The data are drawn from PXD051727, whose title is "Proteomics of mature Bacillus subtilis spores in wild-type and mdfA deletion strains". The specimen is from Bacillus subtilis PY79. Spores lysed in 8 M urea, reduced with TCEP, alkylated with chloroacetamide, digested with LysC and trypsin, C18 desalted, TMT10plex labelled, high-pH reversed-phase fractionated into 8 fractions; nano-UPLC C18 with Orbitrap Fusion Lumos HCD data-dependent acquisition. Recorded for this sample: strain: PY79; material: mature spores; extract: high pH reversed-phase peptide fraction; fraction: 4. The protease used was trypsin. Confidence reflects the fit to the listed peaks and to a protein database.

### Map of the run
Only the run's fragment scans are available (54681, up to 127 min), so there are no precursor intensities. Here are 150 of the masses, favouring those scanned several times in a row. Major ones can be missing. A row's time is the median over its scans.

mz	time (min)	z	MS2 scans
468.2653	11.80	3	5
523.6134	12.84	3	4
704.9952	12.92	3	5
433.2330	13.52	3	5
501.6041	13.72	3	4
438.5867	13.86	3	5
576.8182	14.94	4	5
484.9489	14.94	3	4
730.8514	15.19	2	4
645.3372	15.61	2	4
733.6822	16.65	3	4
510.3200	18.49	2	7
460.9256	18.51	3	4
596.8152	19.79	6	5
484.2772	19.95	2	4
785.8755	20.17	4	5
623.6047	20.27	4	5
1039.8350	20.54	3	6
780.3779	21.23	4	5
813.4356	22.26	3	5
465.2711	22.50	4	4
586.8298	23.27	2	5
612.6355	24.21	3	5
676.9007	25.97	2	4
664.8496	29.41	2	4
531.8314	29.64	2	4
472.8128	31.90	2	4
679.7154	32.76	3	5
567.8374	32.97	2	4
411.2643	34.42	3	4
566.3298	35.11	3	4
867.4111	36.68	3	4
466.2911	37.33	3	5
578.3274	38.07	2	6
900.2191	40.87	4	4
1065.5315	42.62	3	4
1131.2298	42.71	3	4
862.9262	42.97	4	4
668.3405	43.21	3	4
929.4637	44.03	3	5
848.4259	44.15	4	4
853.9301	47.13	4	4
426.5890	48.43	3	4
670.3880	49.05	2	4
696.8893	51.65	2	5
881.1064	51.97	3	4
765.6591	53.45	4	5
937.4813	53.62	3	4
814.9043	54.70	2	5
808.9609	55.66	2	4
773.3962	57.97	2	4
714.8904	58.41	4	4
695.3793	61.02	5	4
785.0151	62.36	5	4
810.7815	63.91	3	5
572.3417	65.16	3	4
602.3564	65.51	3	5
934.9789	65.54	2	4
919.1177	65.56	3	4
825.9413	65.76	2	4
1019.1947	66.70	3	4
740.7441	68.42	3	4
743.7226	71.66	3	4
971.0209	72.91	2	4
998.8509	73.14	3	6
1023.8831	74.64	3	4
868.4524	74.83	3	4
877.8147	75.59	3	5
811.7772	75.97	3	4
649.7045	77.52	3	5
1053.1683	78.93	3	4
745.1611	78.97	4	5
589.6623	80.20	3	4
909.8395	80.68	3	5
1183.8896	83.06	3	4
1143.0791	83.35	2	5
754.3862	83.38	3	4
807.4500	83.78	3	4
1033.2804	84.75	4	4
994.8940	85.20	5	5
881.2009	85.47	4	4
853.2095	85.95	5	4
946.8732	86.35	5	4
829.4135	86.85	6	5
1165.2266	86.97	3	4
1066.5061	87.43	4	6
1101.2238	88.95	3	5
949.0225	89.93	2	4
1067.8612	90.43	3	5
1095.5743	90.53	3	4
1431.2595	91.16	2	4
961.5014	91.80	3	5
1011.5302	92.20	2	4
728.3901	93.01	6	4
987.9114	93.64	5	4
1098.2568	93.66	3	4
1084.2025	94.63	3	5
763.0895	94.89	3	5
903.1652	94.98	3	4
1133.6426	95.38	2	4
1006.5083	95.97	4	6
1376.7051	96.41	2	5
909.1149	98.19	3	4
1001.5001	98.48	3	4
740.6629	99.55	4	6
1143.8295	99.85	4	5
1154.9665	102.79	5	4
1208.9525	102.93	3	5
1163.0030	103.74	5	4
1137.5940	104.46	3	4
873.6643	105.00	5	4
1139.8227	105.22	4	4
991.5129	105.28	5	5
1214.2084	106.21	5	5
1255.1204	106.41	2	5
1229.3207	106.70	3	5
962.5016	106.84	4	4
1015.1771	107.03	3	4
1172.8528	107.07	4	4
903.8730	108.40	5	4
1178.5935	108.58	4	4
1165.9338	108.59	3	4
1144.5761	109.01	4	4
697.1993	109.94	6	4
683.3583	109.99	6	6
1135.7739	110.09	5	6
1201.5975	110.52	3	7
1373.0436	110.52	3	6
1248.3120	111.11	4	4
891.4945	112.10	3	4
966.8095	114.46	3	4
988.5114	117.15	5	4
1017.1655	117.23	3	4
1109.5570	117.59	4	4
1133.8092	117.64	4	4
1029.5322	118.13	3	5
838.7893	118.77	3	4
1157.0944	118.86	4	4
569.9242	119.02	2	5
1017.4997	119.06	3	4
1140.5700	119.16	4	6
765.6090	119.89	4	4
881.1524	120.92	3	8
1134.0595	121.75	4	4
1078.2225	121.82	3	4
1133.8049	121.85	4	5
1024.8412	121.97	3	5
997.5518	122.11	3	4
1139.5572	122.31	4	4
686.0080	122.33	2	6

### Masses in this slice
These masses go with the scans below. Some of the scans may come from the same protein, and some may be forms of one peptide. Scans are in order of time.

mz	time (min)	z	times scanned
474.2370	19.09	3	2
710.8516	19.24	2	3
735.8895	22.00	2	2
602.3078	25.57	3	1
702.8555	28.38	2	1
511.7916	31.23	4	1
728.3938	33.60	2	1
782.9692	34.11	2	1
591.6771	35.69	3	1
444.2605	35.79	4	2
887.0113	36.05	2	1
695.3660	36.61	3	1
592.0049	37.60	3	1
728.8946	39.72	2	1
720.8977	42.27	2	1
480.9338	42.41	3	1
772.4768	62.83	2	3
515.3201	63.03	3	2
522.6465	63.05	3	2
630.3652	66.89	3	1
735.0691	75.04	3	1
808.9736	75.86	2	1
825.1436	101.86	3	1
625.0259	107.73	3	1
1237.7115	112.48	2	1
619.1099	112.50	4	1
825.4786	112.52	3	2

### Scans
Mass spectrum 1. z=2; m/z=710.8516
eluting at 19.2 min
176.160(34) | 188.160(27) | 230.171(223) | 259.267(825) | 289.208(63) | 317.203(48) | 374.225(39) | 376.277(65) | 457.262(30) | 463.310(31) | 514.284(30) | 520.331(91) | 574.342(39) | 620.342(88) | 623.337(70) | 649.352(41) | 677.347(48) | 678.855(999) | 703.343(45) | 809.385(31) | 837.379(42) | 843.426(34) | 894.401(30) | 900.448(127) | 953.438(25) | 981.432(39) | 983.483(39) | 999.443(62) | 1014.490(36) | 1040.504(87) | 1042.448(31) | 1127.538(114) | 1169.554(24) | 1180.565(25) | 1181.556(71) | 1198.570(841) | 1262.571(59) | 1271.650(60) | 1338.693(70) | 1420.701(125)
Candidates: {"(tmt)-SGM(ox)GYC(cam)GSK(tmt)": 0.90}
Ion assignments: 230.171 -> tag ion; 289.208 -> a1; 317.203 -> b1; 374.225 -> b2; 376.277 -> y1; 457.262 -> b3-CH4SO; 463.310 -> y2; 514.284 -> b4-CH4SO; 520.331 -> y3; 677.347 -> b5-CH4SO; 678.855 -> parent-CH4SO^2; 837.379 -> b6-CH4SO; 843.426 -> y5; 894.401 -> b7-CH4SO; 900.448 -> y6; 981.432 -> b8-CH4SO; 983.483 -> y7-CH4SO; 1040.504 -> y8-CH4SO; 1420.701 -> parent

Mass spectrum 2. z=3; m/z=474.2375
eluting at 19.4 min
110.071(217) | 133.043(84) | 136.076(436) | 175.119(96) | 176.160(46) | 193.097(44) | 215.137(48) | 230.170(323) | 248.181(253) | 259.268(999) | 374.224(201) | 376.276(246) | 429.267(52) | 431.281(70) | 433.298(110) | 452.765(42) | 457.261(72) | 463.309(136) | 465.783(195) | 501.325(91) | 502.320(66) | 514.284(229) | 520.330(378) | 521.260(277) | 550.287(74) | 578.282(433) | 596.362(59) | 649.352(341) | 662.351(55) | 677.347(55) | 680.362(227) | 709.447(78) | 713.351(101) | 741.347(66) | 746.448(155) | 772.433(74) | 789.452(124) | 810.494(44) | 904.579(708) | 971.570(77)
The same neutral mass as scan 1, at another charge and at about the same time. Shared peaks include scan 1's b2, y1, y2 and y3.
Candidates: {"(tmt)-SGM(ox)GYC(cam)GSK(tmt)": 0.99}
Ion assignments: 133.043 -> imm(C(cam)); 136.076 -> imm(Y); 230.170 -> tag ion; 374.224 -> b2; 376.276 -> y1; 457.261 -> b3-CH4SO; 463.309 -> y2; 502.320 -> y3-H2O; 514.284 -> b4-CH4SO; 520.330 -> y3; 521.260 -> b3; 550.287 -> a4; 578.282 -> b4; 662.351 -> y4-H2O; 677.347 -> b5-CH4SO; 680.362 -> y4; 713.351 -> a5; 741.347 -> b5

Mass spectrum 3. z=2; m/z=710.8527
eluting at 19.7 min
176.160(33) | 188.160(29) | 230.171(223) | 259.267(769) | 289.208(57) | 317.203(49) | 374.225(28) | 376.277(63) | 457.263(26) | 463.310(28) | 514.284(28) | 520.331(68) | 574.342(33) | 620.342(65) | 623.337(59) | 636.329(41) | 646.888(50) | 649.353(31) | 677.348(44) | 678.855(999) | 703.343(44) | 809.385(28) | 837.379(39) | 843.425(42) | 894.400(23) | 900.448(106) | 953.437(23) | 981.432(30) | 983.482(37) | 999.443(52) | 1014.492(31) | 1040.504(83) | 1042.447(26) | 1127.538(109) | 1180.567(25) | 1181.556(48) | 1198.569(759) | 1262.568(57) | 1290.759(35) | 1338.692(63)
Same neutral mass as scan 2, at another charge and at about the same time. The peaks in common include scan 2's b2, y1, y2 and y3.
Candidates: {"(tmt)-SGM(ox)GYC(cam)GSK(tmt)": 0.90}
Ion assignments: 230.171 -> tag ion; 289.208 -> a1; 317.203 -> b1; 374.225 -> b2; 376.277 -> y1; 457.263 -> b3-CH4SO; 463.310 -> y2; 514.284 -> b4-CH4SO; 520.331 -> y3; 677.348 -> b5-CH4SO; 678.855 -> parent-CH4SO^2; 837.379 -> b6-CH4SO; 843.425 -> y5; 894.400 -> b7-CH4SO; 900.448 -> y6; 981.432 -> b8-CH4SO; 983.482 -> y7-CH4SO; 1040.504 -> y8-CH4SO

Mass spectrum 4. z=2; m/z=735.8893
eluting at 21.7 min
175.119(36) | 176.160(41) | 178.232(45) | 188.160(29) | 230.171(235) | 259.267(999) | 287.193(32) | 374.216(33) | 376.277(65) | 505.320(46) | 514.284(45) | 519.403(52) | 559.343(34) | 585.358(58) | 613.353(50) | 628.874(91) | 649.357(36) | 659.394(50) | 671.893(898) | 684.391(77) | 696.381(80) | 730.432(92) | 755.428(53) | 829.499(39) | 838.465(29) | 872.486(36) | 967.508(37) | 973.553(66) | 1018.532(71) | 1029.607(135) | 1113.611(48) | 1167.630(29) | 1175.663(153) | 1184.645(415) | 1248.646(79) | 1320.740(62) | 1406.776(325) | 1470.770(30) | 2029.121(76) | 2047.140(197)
Candidates: {"(tmt)-GM(ox)GSVAAM(ox)EK(tmt)": 0.90}
Ion assignments: 230.171 -> tag ion; 287.193 -> b1; 376.277 -> y1; 505.320 -> y2; 514.284 -> b4-CH4SO; 613.353 -> b5-CH4SO; 659.394 -> y4-CH4SO; 684.391 -> b6-CH4SO; 730.432 -> y5-CH4SO; 755.428 -> b7-CH4SO; 829.499 -> y6-CH4SO; 973.553 -> y8-CH4SO; 1470.770 -> parent

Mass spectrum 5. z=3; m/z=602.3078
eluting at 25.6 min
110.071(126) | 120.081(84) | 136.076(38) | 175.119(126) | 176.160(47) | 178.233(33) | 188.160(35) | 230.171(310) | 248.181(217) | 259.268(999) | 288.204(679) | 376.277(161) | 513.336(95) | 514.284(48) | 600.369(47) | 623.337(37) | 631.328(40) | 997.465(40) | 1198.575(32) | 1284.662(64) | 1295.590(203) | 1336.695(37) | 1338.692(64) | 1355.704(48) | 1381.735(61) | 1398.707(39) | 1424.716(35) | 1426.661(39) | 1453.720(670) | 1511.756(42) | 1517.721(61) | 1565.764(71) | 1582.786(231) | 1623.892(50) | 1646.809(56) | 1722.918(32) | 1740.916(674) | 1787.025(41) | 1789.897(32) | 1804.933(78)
Candidates: {"(tmt)-SGM(ox)GYC(cam)GSK(tmt)DLR": 0.90}
Ion assignments: 136.076 -> imm(Y); 175.119 -> y1; 230.171 -> tag ion; 288.204 -> y2; 514.284 -> b4-CH4SO; 1284.662 -> y9; 1338.692 -> b9-CH4SO; 1424.716 -> y11-CH4SO; 1453.720 -> b10-CH4SO; 1517.721 -> b10

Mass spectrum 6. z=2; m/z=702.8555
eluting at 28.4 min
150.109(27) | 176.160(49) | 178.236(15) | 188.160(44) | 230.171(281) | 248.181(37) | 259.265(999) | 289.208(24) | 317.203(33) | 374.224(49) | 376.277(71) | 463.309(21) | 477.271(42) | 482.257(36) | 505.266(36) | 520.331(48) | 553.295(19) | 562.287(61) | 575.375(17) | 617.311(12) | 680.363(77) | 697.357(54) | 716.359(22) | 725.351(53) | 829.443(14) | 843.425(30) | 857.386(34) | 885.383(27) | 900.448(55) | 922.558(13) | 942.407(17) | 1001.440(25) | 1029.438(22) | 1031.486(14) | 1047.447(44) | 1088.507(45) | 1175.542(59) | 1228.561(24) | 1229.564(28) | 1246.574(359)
Relative to scan 1, this peptide measures about 15.99 Da lighter. The peaks in common include scan 1's b1, b2, y1, y2, y3, y5 and y6.
Candidates: {"(tmt)-SGMGYC(cam)GSK(tmt)": 0.99}
Ion assignments: 230.171 -> tag ion; 289.208 -> a1; 317.203 -> b1; 374.224 -> b2; 376.277 -> y1; 463.309 -> y2; 477.271 -> a3; 505.266 -> b3; 520.331 -> y3; 562.287 -> b4; 680.363 -> y4; 697.357 -> a5; 725.351 -> b5; 843.425 -> y5; 857.386 -> a6; 885.383 -> b6; 900.448 -> y6; 942.407 -> b7; 1001.440 -> a8; 1029.438 -> b8; 1031.486 -> y7; 1088.507 -> y8

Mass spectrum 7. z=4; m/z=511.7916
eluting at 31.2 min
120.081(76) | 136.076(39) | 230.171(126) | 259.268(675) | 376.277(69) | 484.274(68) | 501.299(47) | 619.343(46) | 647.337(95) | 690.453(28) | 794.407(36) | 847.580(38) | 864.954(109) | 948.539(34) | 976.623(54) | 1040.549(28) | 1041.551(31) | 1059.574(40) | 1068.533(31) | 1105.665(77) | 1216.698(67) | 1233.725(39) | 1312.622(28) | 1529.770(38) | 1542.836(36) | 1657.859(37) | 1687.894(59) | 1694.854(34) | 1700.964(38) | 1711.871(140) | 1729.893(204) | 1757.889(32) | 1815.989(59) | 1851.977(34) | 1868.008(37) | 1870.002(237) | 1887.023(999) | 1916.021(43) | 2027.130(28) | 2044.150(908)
Candidates: {"(tmt)-DRYFQEENK(tmt)K(tmt)": 0.99}
Ion assignments: 120.081 -> imm(F); 136.076 -> imm(Y); 230.171 -> tag ion; 376.277 -> y1; 484.274 -> b2-NH3; 501.299 -> b2; 647.337 -> b3-NH3; 794.407 -> b4-NH3; 847.580 -> y3; 976.623 -> y4; 1068.533 -> b6; 1105.665 -> y5; 1216.698 -> y6-NH3; 1233.725 -> y6; 2044.150 -> parent

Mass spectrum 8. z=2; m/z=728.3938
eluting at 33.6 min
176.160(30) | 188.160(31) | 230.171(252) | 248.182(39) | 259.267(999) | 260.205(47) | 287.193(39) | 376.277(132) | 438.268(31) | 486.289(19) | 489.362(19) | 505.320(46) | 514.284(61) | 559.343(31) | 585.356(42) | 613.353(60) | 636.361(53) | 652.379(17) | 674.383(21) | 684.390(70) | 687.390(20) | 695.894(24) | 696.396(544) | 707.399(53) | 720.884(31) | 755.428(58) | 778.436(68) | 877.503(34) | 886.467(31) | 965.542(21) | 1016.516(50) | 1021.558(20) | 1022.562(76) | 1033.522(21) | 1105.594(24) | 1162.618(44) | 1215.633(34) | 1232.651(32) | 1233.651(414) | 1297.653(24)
Candidates: {"(tmt)-GM(ox)GSVAAMEK(tmt) via the M+1 peak": 0.90}
Ion assignments: 230.171 -> tag ion; 287.193 -> b1; 376.277 -> y1; 505.320 -> y2; 514.284 -> b4-CH4SO; 613.353 -> b5-CH4SO; 636.361 -> y3; 684.390 -> b6-CH4SO; 695.894 -> parent-CH4SO^2; 696.396 -> parent-CH4SO^2 iso1; 707.399 -> y4; 755.428 -> b7-CH4SO; 778.436 -> y5; 877.503 -> y6; 886.467 -> b8-CH4SO; 1021.558 -> y8; 1022.562 -> y8 iso1

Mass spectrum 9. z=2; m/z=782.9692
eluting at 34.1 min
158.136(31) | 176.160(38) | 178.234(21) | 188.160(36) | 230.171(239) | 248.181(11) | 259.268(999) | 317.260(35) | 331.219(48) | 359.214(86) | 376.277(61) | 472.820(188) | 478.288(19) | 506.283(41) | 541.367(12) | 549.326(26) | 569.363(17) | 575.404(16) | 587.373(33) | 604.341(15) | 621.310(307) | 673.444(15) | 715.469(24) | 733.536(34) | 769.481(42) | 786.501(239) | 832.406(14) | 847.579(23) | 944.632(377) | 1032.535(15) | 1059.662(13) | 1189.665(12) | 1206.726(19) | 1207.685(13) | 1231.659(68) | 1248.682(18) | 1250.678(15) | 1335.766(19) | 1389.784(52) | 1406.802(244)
Candidates: {"(tmt)-EFDPNK(tmt)K(tmt)": 0.99}
Ion assignments: 230.171 -> tag ion; 331.219 -> a1; 359.214 -> b1; 376.277 -> y1; 472.820 -> y4^2; 478.288 -> a2; 506.283 -> b2; 569.363 -> int(PNK(tmt)); 621.310 -> b3; 733.536 -> y2; 832.406 -> b5; 847.579 -> y3; 944.632 -> y4; 1059.662 -> y5; 1189.665 -> b6; 1206.726 -> y6

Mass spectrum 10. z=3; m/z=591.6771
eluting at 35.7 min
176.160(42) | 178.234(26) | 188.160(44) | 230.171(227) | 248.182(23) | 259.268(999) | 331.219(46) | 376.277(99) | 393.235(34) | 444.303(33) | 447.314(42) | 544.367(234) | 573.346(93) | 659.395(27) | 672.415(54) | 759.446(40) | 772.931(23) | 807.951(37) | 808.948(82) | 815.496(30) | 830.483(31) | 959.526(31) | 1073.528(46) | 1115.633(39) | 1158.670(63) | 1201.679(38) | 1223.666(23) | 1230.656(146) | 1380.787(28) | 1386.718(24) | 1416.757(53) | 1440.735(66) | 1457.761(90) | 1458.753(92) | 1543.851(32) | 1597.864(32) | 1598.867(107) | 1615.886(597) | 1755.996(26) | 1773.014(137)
Candidates: {"(tmt)-YFQEENK(tmt)K(tmt)": 0.90}
Ion assignments: 230.171 -> tag ion; 376.277 -> y1; 393.235 -> b1; 1380.787 -> y7; 1773.014 -> parent
Apparently also in the isolation window: (tmt)-TIEVSAERDPAK(tmt) (3+), giving 444.303 -> b2; 447.314 -> y2; 544.367 -> y3; 573.346 -> b3; 659.395 -> y4; 672.415 -> b4; 759.446 -> b5; 815.496 -> y5; 830.483 -> b6; 959.526 -> b7; 1115.633 -> b8; 1201.679 -> y9; 1230.656 -> b9

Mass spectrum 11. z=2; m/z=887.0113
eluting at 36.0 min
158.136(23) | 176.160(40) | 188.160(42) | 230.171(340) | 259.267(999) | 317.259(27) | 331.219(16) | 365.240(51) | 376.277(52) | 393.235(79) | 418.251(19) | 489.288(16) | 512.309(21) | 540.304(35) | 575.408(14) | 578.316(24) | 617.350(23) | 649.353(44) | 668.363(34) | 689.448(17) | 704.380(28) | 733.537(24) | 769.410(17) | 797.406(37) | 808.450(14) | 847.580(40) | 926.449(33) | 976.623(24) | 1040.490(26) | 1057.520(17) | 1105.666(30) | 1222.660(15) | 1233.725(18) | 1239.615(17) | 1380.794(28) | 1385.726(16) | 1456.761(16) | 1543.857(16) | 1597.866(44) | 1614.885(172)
The same neutral mass as scan 10, at another charge and at about the same time. Recurring here: that scan's b1, y1 and y7.
Candidates: {"(tmt)-YFQEENK(tmt)K(tmt)": 0.99}
Ion assignments: 230.171 -> tag ion; 365.240 -> a1; 376.277 -> y1; 393.235 -> b1; 512.309 -> a2; 540.304 -> b2; 668.363 -> b3; 733.537 -> y2; 769.410 -> a4; 797.406 -> b4; 847.580 -> y3; 926.449 -> b5; 976.623 -> y4; 1040.490 -> b6; 1105.666 -> y5; 1233.725 -> y6; 1380.794 -> y7

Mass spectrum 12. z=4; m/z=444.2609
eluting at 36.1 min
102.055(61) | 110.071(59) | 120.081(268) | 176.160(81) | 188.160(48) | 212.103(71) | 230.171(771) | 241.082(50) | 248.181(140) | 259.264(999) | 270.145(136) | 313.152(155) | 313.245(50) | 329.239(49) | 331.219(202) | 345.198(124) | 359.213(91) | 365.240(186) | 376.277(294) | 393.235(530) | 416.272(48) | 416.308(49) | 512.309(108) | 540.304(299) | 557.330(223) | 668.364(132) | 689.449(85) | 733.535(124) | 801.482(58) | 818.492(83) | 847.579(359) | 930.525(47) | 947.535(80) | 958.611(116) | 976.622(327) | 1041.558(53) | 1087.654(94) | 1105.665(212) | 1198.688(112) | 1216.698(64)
Candidates: {"(tmt)-YFQEENK(tmt)K(tmt) via the M+1 peak": 0.99}
Ion assignments: 102.055 -> imm(E); 120.081 -> imm(F); 230.171 -> tag ion; 365.240 -> a1; 376.277 -> y1; 393.235 -> b1; 512.309 -> a2; 540.304 -> b2; 668.364 -> b3; 733.535 -> y2; 847.579 -> y3; 958.611 -> y4-H2O; 976.622 -> y4; 1087.654 -> y5-H2O; 1105.665 -> y5; 1216.698 -> y6-NH3

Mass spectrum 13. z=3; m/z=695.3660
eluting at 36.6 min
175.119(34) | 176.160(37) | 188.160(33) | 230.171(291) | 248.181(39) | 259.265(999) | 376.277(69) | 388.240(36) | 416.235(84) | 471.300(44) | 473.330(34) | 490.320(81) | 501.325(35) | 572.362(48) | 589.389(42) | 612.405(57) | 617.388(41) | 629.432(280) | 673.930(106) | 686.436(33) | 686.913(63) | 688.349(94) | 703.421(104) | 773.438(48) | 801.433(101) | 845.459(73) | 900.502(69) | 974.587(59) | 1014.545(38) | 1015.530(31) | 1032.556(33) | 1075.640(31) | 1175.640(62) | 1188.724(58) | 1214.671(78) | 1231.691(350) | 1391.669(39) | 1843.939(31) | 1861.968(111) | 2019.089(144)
Candidates: {"(tmt)-GTIATGDSFM(ox)NDPK(tmt)R": 0.90}
Ion assignments: 175.119 -> y1; 230.171 -> tag ion; 388.240 -> b2; 473.330 -> a3; 501.325 -> b3; 572.362 -> b4; 612.405 -> y3-NH3; 629.432 -> y3; 845.459 -> b7; 1175.640 -> y8-CH4SO; 1391.669 -> b12-CH4SO

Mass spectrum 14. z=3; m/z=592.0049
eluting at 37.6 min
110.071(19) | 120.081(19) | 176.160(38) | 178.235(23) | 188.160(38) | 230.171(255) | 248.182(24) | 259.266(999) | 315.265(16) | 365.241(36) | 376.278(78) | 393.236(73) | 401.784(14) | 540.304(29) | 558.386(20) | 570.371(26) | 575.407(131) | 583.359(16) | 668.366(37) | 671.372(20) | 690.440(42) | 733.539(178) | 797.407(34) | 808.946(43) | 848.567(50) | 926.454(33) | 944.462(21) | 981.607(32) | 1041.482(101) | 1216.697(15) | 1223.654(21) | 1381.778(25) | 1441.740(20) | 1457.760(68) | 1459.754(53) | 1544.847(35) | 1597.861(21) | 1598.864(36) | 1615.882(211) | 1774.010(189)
Relative to scan 10, this peptide measures about 0.98 Da heavier. Shared peaks include that scan's b1 and y1. Moved by the same mass: that scan's y7 to 1381.778.
Candidates: {"(tmt)-YFQEEN(deam)K(tmt)K(tmt)": 0.99}
Ion assignments: 120.081 -> imm(F); 230.171 -> tag ion; 365.241 -> a1; 376.278 -> y1; 393.236 -> b1; 540.304 -> b2; 668.366 -> b3; 733.539 -> y2; 797.407 -> b4; 848.567 -> y3; 926.454 -> b5; 1041.482 -> b6; 1216.697 -> y6-H2O; 1381.778 -> y7; 1774.010 -> parent

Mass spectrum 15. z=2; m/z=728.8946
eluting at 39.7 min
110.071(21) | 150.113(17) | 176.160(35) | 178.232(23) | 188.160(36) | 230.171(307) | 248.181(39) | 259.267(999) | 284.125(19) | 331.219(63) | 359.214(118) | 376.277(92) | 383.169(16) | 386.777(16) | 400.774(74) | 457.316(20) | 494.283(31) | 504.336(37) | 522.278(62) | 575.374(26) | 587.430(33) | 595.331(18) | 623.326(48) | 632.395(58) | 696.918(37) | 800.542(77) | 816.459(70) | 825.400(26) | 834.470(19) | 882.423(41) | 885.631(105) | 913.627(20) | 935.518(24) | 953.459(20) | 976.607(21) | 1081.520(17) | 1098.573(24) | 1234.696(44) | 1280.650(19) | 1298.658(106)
Candidates: {"(tmt)-EYTW(ox)GAQK(tmt)": 0.90}
Ion assignments: 230.171 -> tag ion; 331.219 -> a1; 359.214 -> b1; 376.277 -> y1; 494.283 -> a2; 504.336 -> y2; 522.278 -> b2; 575.374 -> y3; 595.331 -> a3; 623.326 -> b3; 632.395 -> y4; 825.400 -> b4; 834.470 -> y5; 882.423 -> b5; 935.518 -> y6; 953.459 -> b6; 1081.520 -> b7; 1098.573 -> y7

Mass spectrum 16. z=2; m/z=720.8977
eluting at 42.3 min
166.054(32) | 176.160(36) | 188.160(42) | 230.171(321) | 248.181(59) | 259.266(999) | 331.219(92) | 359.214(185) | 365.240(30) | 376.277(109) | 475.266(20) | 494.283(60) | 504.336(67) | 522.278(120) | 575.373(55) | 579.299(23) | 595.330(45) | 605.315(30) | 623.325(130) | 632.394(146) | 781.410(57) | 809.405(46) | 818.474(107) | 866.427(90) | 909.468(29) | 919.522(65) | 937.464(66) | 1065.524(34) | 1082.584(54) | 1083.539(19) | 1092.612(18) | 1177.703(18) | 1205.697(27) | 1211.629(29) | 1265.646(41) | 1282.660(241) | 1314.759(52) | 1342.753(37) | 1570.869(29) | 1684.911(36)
Compared with scan 15, the neutral mass is about 15.99 Da lighter. The peaks in common include that scan's b1, b2, b3, y1, y2, y3 and y4. Moved by the same mass: that scan's b4 to 809.405, b5 to 866.427, b6 to 937.464, b7 to 1065.524, y5 to 818.474.
Candidates: {"(tmt)-EYTWGAQK(tmt)": 0.99}
Ion assignments: 230.171 -> tag ion; 331.219 -> a1; 359.214 -> b1; 376.277 -> y1; 494.283 -> a2; 504.336 -> y2; 522.278 -> b2; 575.373 -> y3; 595.330 -> a3; 605.315 -> b3-H2O; 623.325 -> b3; 632.394 -> y4; 781.410 -> a4; 809.405 -> b4; 818.474 -> y5; 866.427 -> b5; 909.468 -> a6; 919.522 -> y6; 937.464 -> b6; 1065.524 -> b7; 1082.584 -> y7

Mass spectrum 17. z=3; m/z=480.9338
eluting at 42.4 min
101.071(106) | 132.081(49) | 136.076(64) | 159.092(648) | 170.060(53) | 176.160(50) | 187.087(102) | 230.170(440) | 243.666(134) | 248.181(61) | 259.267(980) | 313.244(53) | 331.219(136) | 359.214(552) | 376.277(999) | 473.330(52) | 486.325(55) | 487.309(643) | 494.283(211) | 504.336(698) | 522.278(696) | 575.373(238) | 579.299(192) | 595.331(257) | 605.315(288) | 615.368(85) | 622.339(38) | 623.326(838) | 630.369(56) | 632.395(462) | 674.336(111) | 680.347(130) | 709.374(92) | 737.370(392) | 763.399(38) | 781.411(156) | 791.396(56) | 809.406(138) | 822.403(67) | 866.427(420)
Same neutral mass as scan 16, at another charge and at about the same time. Recurring here: that scan's b2, b3, b4, b5, y1, y2, y3 and y4.
Candidates: {"(tmt)-EYTWGAQK(tmt)": 0.99}
Ion assignments: 101.071 -> imm(Q); 136.076 -> imm(Y); 159.092 -> imm(W); 230.170 -> tag ion; 331.219 -> a1; 359.214 -> b1; 376.277 -> y1; 486.325 -> y2-H2O; 487.309 -> y2-NH3; 494.283 -> a2; 504.336 -> y2; 522.278 -> b2; 575.373 -> y3; 595.331 -> a3; 605.315 -> b3-H2O; 615.368 -> y4-NH3; 623.326 -> b3; 632.395 -> y4; 781.411 -> a4; 791.396 -> b4-H2O; 809.406 -> b4; 866.427 -> b5

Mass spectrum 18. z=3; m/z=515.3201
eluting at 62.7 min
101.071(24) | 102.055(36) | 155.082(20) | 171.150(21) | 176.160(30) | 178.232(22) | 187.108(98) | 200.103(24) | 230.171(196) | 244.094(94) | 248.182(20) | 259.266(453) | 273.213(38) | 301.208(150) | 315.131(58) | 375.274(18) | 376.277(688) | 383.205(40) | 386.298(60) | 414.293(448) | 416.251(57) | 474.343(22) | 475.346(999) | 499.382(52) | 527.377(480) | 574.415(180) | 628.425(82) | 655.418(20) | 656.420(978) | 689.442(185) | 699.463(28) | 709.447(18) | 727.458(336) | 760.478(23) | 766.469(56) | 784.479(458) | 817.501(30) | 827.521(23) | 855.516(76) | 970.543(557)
Candidates: {"(tmt)-ALIEAGADVVK(tmt)": 0.99}
Ion assignments: 102.055 -> imm(E); 200.103 -> int(AGA); 230.171 -> tag ion; 244.094 -> int(GAD); 273.213 -> a1; 301.208 -> b1; 315.131 -> int(AGAD); 376.277 -> y1; 386.298 -> a2; 414.293 -> b2; 475.346 -> y2; 499.382 -> a3; 527.377 -> b3; 574.415 -> y3; 628.425 -> a4; 656.420 -> b4; 689.442 -> y4; 699.463 -> a5; 709.447 -> b5-H2O; 727.458 -> b5; 760.478 -> y5; 766.469 -> b6-H2O; 784.479 -> b6; 817.501 -> y6; 827.521 -> a7; 855.516 -> b7; 970.543 -> b8

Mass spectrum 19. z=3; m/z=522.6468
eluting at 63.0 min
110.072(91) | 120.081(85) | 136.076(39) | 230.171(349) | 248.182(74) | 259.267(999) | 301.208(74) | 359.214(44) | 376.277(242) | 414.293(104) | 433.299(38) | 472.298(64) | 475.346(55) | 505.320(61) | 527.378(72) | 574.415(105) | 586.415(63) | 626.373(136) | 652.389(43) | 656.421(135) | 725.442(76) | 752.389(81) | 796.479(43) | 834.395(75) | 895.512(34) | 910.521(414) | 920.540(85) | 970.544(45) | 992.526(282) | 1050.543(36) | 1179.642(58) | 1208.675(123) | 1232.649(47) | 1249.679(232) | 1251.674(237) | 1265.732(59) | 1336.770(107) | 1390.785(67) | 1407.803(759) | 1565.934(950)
Compared with scan 18, this peptide measures about 21.98 Da heavier. Recurring here: that scan's b1, b2, b3, b4, y1, y2 and y3. Shifted by that mass: scan 18's b8 to 992.526.
Candidates: {"(tmt)-ALIEAGADVVK(tmt) with a sodium ion in place of a proton (+21.982 Da) (unlocalised)": 0.90}
Ion assignments: 230.171 -> tag ion; 301.208 -> b1; 376.277 -> y1; 414.293 -> b2; 475.346 -> y2; 527.378 -> b3; 574.415 -> y3; 656.421 -> b4; 910.521 -> y7; 992.526 -> b8; 1265.732 -> y10; 1565.934 -> parent

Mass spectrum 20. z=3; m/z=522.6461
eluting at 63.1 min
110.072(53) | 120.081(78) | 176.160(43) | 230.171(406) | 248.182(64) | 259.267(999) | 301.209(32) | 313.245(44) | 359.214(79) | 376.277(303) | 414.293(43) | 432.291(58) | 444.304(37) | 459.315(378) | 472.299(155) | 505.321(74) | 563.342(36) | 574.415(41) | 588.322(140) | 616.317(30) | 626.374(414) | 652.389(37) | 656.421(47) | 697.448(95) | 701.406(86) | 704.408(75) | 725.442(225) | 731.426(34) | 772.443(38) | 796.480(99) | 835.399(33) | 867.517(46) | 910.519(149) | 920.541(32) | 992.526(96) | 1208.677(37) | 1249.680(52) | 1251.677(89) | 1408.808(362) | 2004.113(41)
Candidates: {"(tmt)-ALIEAGADVVK(tmt) + a sodium ion in place of a proton (+21.982 Da) (site open)": 0.40}
Ion assignments: 230.171 -> tag ion; 301.209 -> b1; 376.277 -> y1; 414.293 -> b2; 574.415 -> y3; 656.421 -> b4; 910.519 -> y7; 992.526 -> b8

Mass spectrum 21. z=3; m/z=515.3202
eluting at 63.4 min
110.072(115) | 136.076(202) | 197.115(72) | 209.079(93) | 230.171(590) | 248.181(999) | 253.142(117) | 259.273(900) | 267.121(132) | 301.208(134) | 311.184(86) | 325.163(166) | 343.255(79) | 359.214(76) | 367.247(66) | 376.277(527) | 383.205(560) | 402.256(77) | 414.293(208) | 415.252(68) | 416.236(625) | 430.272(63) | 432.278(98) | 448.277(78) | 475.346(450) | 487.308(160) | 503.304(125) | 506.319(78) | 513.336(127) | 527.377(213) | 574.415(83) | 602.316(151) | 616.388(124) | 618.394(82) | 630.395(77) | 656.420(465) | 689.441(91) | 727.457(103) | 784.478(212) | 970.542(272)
The same precursor as scan 18. Shared peaks include that scan's b4, b5, b6, b8, y1, y2, y3 and y4.
Candidates: {"(tmt)-ALIEAGADVVK(tmt)": 0.99}
Ion assignments: 230.171 -> tag ion; 301.208 -> b1; 376.277 -> y1; 414.293 -> b2; 415.252 -> y10^3; 475.346 -> y2; 527.377 -> b3; 574.415 -> y3; 656.420 -> b4; 689.441 -> y4; 727.457 -> b5; 784.478 -> b6; 970.542 -> b8

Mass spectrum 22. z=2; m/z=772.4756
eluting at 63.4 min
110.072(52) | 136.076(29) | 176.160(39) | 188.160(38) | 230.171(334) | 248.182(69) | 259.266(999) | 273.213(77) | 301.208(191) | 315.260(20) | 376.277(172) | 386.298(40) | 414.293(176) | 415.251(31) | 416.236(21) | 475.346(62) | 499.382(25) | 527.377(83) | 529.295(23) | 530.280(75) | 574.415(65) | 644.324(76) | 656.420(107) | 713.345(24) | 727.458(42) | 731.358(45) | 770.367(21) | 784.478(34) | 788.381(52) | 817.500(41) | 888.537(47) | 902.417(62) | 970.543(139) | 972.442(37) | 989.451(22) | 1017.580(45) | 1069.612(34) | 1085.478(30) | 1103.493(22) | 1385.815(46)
Same neutral mass as scan 18, at another charge. The peaks in common include that scan's b4, b5, b6, b8, y1, y2, y3 and y6.
Candidates: {"(tmt)-ALIEAGADVVK(tmt)": 0.99}
Ion assignments: 230.171 -> tag ion; 273.213 -> a1; 301.208 -> b1; 376.277 -> y1; 386.298 -> a2; 414.293 -> b2; 475.346 -> y2; 499.382 -> a3; 527.377 -> b3; 574.415 -> y3; 656.420 -> b4; 727.458 -> b5; 784.478 -> b6; 817.500 -> y6; 888.537 -> y7; 970.543 -> b8; 1017.580 -> y8; 1069.612 -> b9

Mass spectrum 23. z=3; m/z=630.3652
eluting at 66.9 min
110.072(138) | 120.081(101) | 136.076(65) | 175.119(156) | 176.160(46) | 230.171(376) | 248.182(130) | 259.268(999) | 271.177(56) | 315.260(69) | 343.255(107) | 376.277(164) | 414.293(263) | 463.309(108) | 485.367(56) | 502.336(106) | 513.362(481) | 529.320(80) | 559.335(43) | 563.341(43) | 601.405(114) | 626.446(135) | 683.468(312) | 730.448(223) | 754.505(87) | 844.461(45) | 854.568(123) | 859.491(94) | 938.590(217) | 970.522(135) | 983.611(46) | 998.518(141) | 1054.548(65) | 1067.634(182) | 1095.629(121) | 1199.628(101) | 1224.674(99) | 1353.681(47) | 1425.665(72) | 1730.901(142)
Candidates: {"(tmt)-LAVIGAM(ox)EEEVTILR": 0.90}
Ion assignments: 175.119 -> y1; 230.171 -> tag ion; 271.177 -> y2-NH3; 315.260 -> a1; 343.255 -> b1; 414.293 -> b2; 485.367 -> a3; 502.336 -> y4; 513.362 -> b3; 601.405 -> y5; 626.446 -> b4; 683.468 -> b5; 730.448 -> y6; 754.505 -> b6; 859.491 -> y7; 970.522 -> y8-H2O; 1095.629 -> b9-CH4SO; 1199.628 -> y11-CH4SO; 1224.674 -> b10-CH4SO

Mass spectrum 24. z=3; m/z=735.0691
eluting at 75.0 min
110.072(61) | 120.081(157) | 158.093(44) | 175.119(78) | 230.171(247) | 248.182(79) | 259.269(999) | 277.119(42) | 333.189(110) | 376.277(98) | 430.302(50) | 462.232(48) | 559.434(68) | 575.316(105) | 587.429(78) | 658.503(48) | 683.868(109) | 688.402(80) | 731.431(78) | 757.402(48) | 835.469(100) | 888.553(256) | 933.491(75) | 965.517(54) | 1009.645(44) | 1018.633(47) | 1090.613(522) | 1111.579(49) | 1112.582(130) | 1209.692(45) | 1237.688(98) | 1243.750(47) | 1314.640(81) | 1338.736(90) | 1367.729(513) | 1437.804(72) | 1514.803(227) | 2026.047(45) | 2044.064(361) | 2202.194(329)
Candidates: {"(tmt)-K(tmt)VSDSDFEFILETGR via the M+2 peak": 0.99}
Ion assignments: 120.081 -> imm(F); 158.093 -> y1-NH3; 175.119 -> y1; 230.171 -> tag ion; 333.189 -> y3; 462.232 -> y4; 559.434 -> a1; 575.316 -> y5; 587.429 -> b1; 658.503 -> a2; 683.868 -> b8^2; 688.402 -> y6; 757.402 -> b9^2; 835.469 -> y7; 888.553 -> b4; 1090.613 -> b6; 1111.579 -> y9; 1112.582 -> y9 iso1; 1209.692 -> a7; 1237.688 -> b7

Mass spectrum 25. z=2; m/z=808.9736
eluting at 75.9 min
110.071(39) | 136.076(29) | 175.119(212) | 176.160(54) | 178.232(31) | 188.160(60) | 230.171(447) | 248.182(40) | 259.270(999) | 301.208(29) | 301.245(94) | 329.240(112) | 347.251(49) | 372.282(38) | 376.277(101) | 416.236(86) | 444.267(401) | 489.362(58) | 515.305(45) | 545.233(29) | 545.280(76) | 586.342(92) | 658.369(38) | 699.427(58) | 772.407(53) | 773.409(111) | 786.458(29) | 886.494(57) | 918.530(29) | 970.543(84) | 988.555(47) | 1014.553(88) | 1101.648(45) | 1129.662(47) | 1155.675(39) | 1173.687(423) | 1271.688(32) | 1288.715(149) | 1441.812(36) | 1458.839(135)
Candidates: {"(tmt)-VN(deam)AAISTTLLLDR": 0.99}
Ion assignments: 175.119 -> y1; 230.171 -> tag ion; 301.245 -> a1; 329.240 -> b1; 444.267 -> b2; 515.305 -> b3; 586.342 -> b4; 699.427 -> b5; 786.458 -> b6; 918.530 -> y8; 970.543 -> b8-H2O; 988.555 -> b8; 1101.648 -> b9; 1155.675 -> y11-H2O; 1173.687 -> y11; 1271.688 -> y12-NH3; 1288.715 -> y12

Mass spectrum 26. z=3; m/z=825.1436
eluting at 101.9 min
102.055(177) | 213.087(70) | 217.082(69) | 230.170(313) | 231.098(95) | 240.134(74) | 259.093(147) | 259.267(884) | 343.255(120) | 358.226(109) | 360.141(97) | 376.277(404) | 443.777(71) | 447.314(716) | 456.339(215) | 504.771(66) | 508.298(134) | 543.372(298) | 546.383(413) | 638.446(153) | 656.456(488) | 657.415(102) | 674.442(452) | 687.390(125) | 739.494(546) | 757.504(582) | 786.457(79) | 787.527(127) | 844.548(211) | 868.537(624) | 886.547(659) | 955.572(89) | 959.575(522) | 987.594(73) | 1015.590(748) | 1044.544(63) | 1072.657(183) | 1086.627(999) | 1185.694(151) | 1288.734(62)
Candidates: {"(tmt)-LISITEEAVSELDGIQVAK(tmt)": 0.99}
Ion assignments: 102.055 -> imm(E); 213.087 -> int(TE-H2O); 217.082 -> int(SE); 230.170 -> tag ion; 231.098 -> int(TE); 259.093 -> int(EE); 343.255 -> b1; 360.141 -> int(TEE); 376.277 -> y1; 447.314 -> y2; 456.339 -> b2; 543.372 -> b3; 546.383 -> y3; 638.446 -> b4-H2O; 656.456 -> b4; 657.415 -> y4-NH3; 674.442 -> y4; 739.494 -> b5-H2O; 757.504 -> b5; 787.527 -> y5; 844.548 -> y6; 868.537 -> b6-H2O; 886.547 -> b6; 959.575 -> y7; 987.594 -> a7; 1015.590 -> b7; 1072.657 -> y8; 1086.627 -> b8; 1185.694 -> b9; 1288.734 -> y10

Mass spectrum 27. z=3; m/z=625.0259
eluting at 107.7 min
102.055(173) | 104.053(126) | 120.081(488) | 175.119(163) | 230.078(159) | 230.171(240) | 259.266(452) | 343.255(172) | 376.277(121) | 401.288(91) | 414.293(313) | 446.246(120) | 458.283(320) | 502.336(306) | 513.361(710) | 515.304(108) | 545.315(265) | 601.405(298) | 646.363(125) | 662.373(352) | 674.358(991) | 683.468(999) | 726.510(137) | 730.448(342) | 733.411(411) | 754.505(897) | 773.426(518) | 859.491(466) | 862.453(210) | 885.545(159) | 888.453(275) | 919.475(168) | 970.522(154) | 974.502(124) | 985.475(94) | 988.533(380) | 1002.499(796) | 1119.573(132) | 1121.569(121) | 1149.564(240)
Against scan 23, this peptide measures about 16.02 Da lighter. The peaks in common include scan 23's b3, b5, b6, y1, y4, y5, y6 and y7.
Candidates: {"(tmt)-LAVIGAMEEEVTILR": 0.99}
Ion assignments: 102.055 -> imm(E); 104.053 -> imm(M); 175.119 -> y1; 230.171 -> tag ion; 343.255 -> b1; 401.288 -> y3; 414.293 -> b2; 502.336 -> y4; 513.361 -> b3; 601.405 -> y5; 683.468 -> b5; 726.510 -> a6; 730.448 -> y6; 754.505 -> b6; 859.491 -> y7; 885.545 -> b7; 970.522 -> y8-H2O; 988.533 -> y8; 1119.573 -> y9

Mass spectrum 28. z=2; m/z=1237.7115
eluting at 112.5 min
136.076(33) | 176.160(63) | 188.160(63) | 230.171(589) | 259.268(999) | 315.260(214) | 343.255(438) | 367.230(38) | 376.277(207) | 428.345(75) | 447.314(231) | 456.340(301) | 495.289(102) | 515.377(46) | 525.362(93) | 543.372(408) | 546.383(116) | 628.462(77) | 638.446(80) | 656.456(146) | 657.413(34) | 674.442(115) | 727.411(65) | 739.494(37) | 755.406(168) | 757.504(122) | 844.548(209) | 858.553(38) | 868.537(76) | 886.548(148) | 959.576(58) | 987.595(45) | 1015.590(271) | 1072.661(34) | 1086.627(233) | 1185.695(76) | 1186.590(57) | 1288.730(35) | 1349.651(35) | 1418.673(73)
Candidates: {"(tmt)-LISITEEAVSELDGIQVAK(tmt) via the M+1 peak": 0.99}
Ion assignments: 230.171 -> tag ion; 315.260 -> a1; 343.255 -> b1; 376.277 -> y1; 428.345 -> a2; 447.314 -> y2; 456.340 -> b2; 515.377 -> a3; 525.362 -> b3-H2O; 543.372 -> b3; 546.383 -> y3; 628.462 -> a4; 638.446 -> b4-H2O; 656.456 -> b4; 657.413 -> y4-NH3; 674.442 -> y4; 739.494 -> b5-H2O; 757.504 -> b5; 844.548 -> y6; 858.553 -> a6; 868.537 -> b6-H2O; 886.548 -> b6; 959.576 -> y7; 987.595 -> a7; 1015.590 -> b7; 1072.661 -> y8; 1086.627 -> b8; 1185.695 -> b9; 1288.730 -> y10

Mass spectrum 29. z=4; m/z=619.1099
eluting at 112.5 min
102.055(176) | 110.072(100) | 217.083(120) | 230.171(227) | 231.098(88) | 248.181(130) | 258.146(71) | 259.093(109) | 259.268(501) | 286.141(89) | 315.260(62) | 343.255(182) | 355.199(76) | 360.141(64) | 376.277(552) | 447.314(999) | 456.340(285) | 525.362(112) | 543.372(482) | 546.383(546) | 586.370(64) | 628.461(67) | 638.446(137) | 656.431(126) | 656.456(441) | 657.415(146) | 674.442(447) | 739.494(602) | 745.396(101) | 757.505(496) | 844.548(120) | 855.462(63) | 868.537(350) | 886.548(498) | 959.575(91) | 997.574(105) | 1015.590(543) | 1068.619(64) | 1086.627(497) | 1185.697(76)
The same neutral mass as scan 26, in a different charge state, but 11 min later. Recurring here: that scan's b8, b9, y1, y2, y3, y4, y6 and y7.
Candidates: {"(tmt)-LISITEEAVSELDGIQVAK(tmt)": 0.99}
Ion assignments: 102.055 -> imm(E); 217.083 -> int(SE); 230.171 -> tag ion; 231.098 -> int(TE); 258.146 -> int(AVS); 259.093 -> int(EE); 286.141 -> int(LDG); 315.260 -> a1; 343.255 -> b1; 360.141 -> int(TEE); 376.277 -> y1; 447.314 -> y2; 456.340 -> b2; 525.362 -> b3-H2O; 543.372 -> b3; 546.383 -> y3; 628.461 -> a4; 638.446 -> b4-H2O; 656.431 -> y4-H2O; 656.456 -> b4; 657.415 -> y4-NH3; 674.442 -> y4; 739.494 -> b5-H2O; 757.505 -> b5; 844.548 -> y6; 868.537 -> b6-H2O; 886.548 -> b6; 959.575 -> y7; 997.574 -> b7-H2O; 1015.590 -> b7; 1068.619 -> b8-H2O; 1086.627 -> b8; 1185.697 -> b9

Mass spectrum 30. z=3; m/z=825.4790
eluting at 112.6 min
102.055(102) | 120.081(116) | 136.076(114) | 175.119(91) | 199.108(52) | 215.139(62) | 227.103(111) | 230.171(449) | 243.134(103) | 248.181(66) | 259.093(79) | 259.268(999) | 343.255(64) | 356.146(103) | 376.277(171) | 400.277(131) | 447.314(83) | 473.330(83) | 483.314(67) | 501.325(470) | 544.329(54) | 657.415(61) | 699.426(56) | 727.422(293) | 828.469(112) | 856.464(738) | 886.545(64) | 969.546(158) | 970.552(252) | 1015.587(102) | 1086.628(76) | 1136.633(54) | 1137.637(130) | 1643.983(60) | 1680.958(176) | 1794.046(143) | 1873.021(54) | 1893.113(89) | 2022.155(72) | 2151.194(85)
Candidates: {"(tmt)-LISITEEAVSELDGIQVAK(tmt) via the M+1 peak": 0.90}
Ion assignments: 102.055 -> imm(E); 230.171 -> tag ion; 343.255 -> b1; 376.277 -> y1; 447.314 -> y2; 657.415 -> y4-NH3; 886.545 -> b6; 1015.587 -> b7; 1086.628 -> b8

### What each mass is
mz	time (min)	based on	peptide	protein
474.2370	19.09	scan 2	(tmt)-SGM(ox)GYC(cam)GSK(tmt)	guaB
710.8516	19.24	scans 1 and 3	(tmt)-SGM(ox)GYC(cam)GSK(tmt)	guaB
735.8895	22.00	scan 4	(tmt)-GM(ox)GSVAAM(ox)EK(tmt)	guaB
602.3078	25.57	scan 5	(tmt)-SGM(ox)GYC(cam)GSK(tmt)DLR	guaB
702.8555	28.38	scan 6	(tmt)-SGMGYC(cam)GSK(tmt)	guaB
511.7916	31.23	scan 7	(tmt)-DRYFQEENK(tmt)K(tmt)	guaB
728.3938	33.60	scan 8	(tmt)-GM(ox)GSVAAMEK(tmt) via the M+1 peak	guaB
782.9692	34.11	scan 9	(tmt)-EFDPNK(tmt)K(tmt)	yfkO
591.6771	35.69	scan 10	(tmt)-YFQEENK(tmt)K(tmt)	guaB
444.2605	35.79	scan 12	(tmt)-YFQEENK(tmt)K(tmt) via the M+1 peak	guaB
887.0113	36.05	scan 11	(tmt)-YFQEENK(tmt)K(tmt)	guaB
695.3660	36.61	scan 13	(tmt)-GTIATGDSFM(ox)NDPK(tmt)R	mtnN
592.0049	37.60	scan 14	(tmt)-YFQEEN(deam)K(tmt)K(tmt)	guaB
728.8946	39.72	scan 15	(tmt)-EYTW(ox)GAQK(tmt)	yfkO
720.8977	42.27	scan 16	(tmt)-EYTWGAQK(tmt)	yfkO
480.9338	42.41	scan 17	(tmt)-EYTWGAQK(tmt)	yfkO
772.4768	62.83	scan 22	(tmt)-ALIEAGADVVK(tmt)	guaB
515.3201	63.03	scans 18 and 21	(tmt)-ALIEAGADVVK(tmt)	guaB
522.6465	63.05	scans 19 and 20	(tmt)-ALIEAGADVVK(tmt) with a sodium ion in place of a proton (+21.982 Da) (unlocalised)	guaB
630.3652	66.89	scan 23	(tmt)-LAVIGAM(ox)EEEVTILR	mtnN
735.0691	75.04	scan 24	(tmt)-K(tmt)VSDSDFEFILETGR via the M+2 peak	yfkO
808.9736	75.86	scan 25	(tmt)-VN(deam)AAISTTLLLDR	mtnN
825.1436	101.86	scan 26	(tmt)-LISITEEAVSELDGIQVAK(tmt)	mtnN
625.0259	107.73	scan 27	(tmt)-LAVIGAMEEEVTILR	mtnN
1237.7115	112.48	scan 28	(tmt)-LISITEEAVSELDGIQVAK(tmt) via the M+1 peak	mtnN
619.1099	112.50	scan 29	(tmt)-LISITEEAVSELDGIQVAK(tmt)	mtnN
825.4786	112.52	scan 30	(tmt)-LISITEEAVSELDGIQVAK(tmt) via the M+1 peak	mtnN

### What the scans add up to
- Scans 1, 2, 3, 4, 5, 6, 7, 8, 10, 11, 12, 14, 18, 19, 21 and 22: 6 peptides of Inosine-5'-monophosphate dehydrogenase (guaB, P21879). These scans cover residues 289-299, 390-399, 403-412 and 441-452 of its 488 residues. Scan 20 may belong here too.
- Scans 9, 15, 16, 17 and 24: 3 peptides of Putative NAD(P)H nitroreductase YfkO (yfkO, O34475). These scans cover residues 20-40 and 67-74 of its 221 residues.
- Scans 13, 23, 25, 26, 27, 28, 29 and 30: 4 peptides of 5'-methylthioadenosine/S-adenosylhomocysteine nucleosidase (mtnN, O32028). These scans cover residues 3-17, 53-65 and 125-158 of its 231 residues.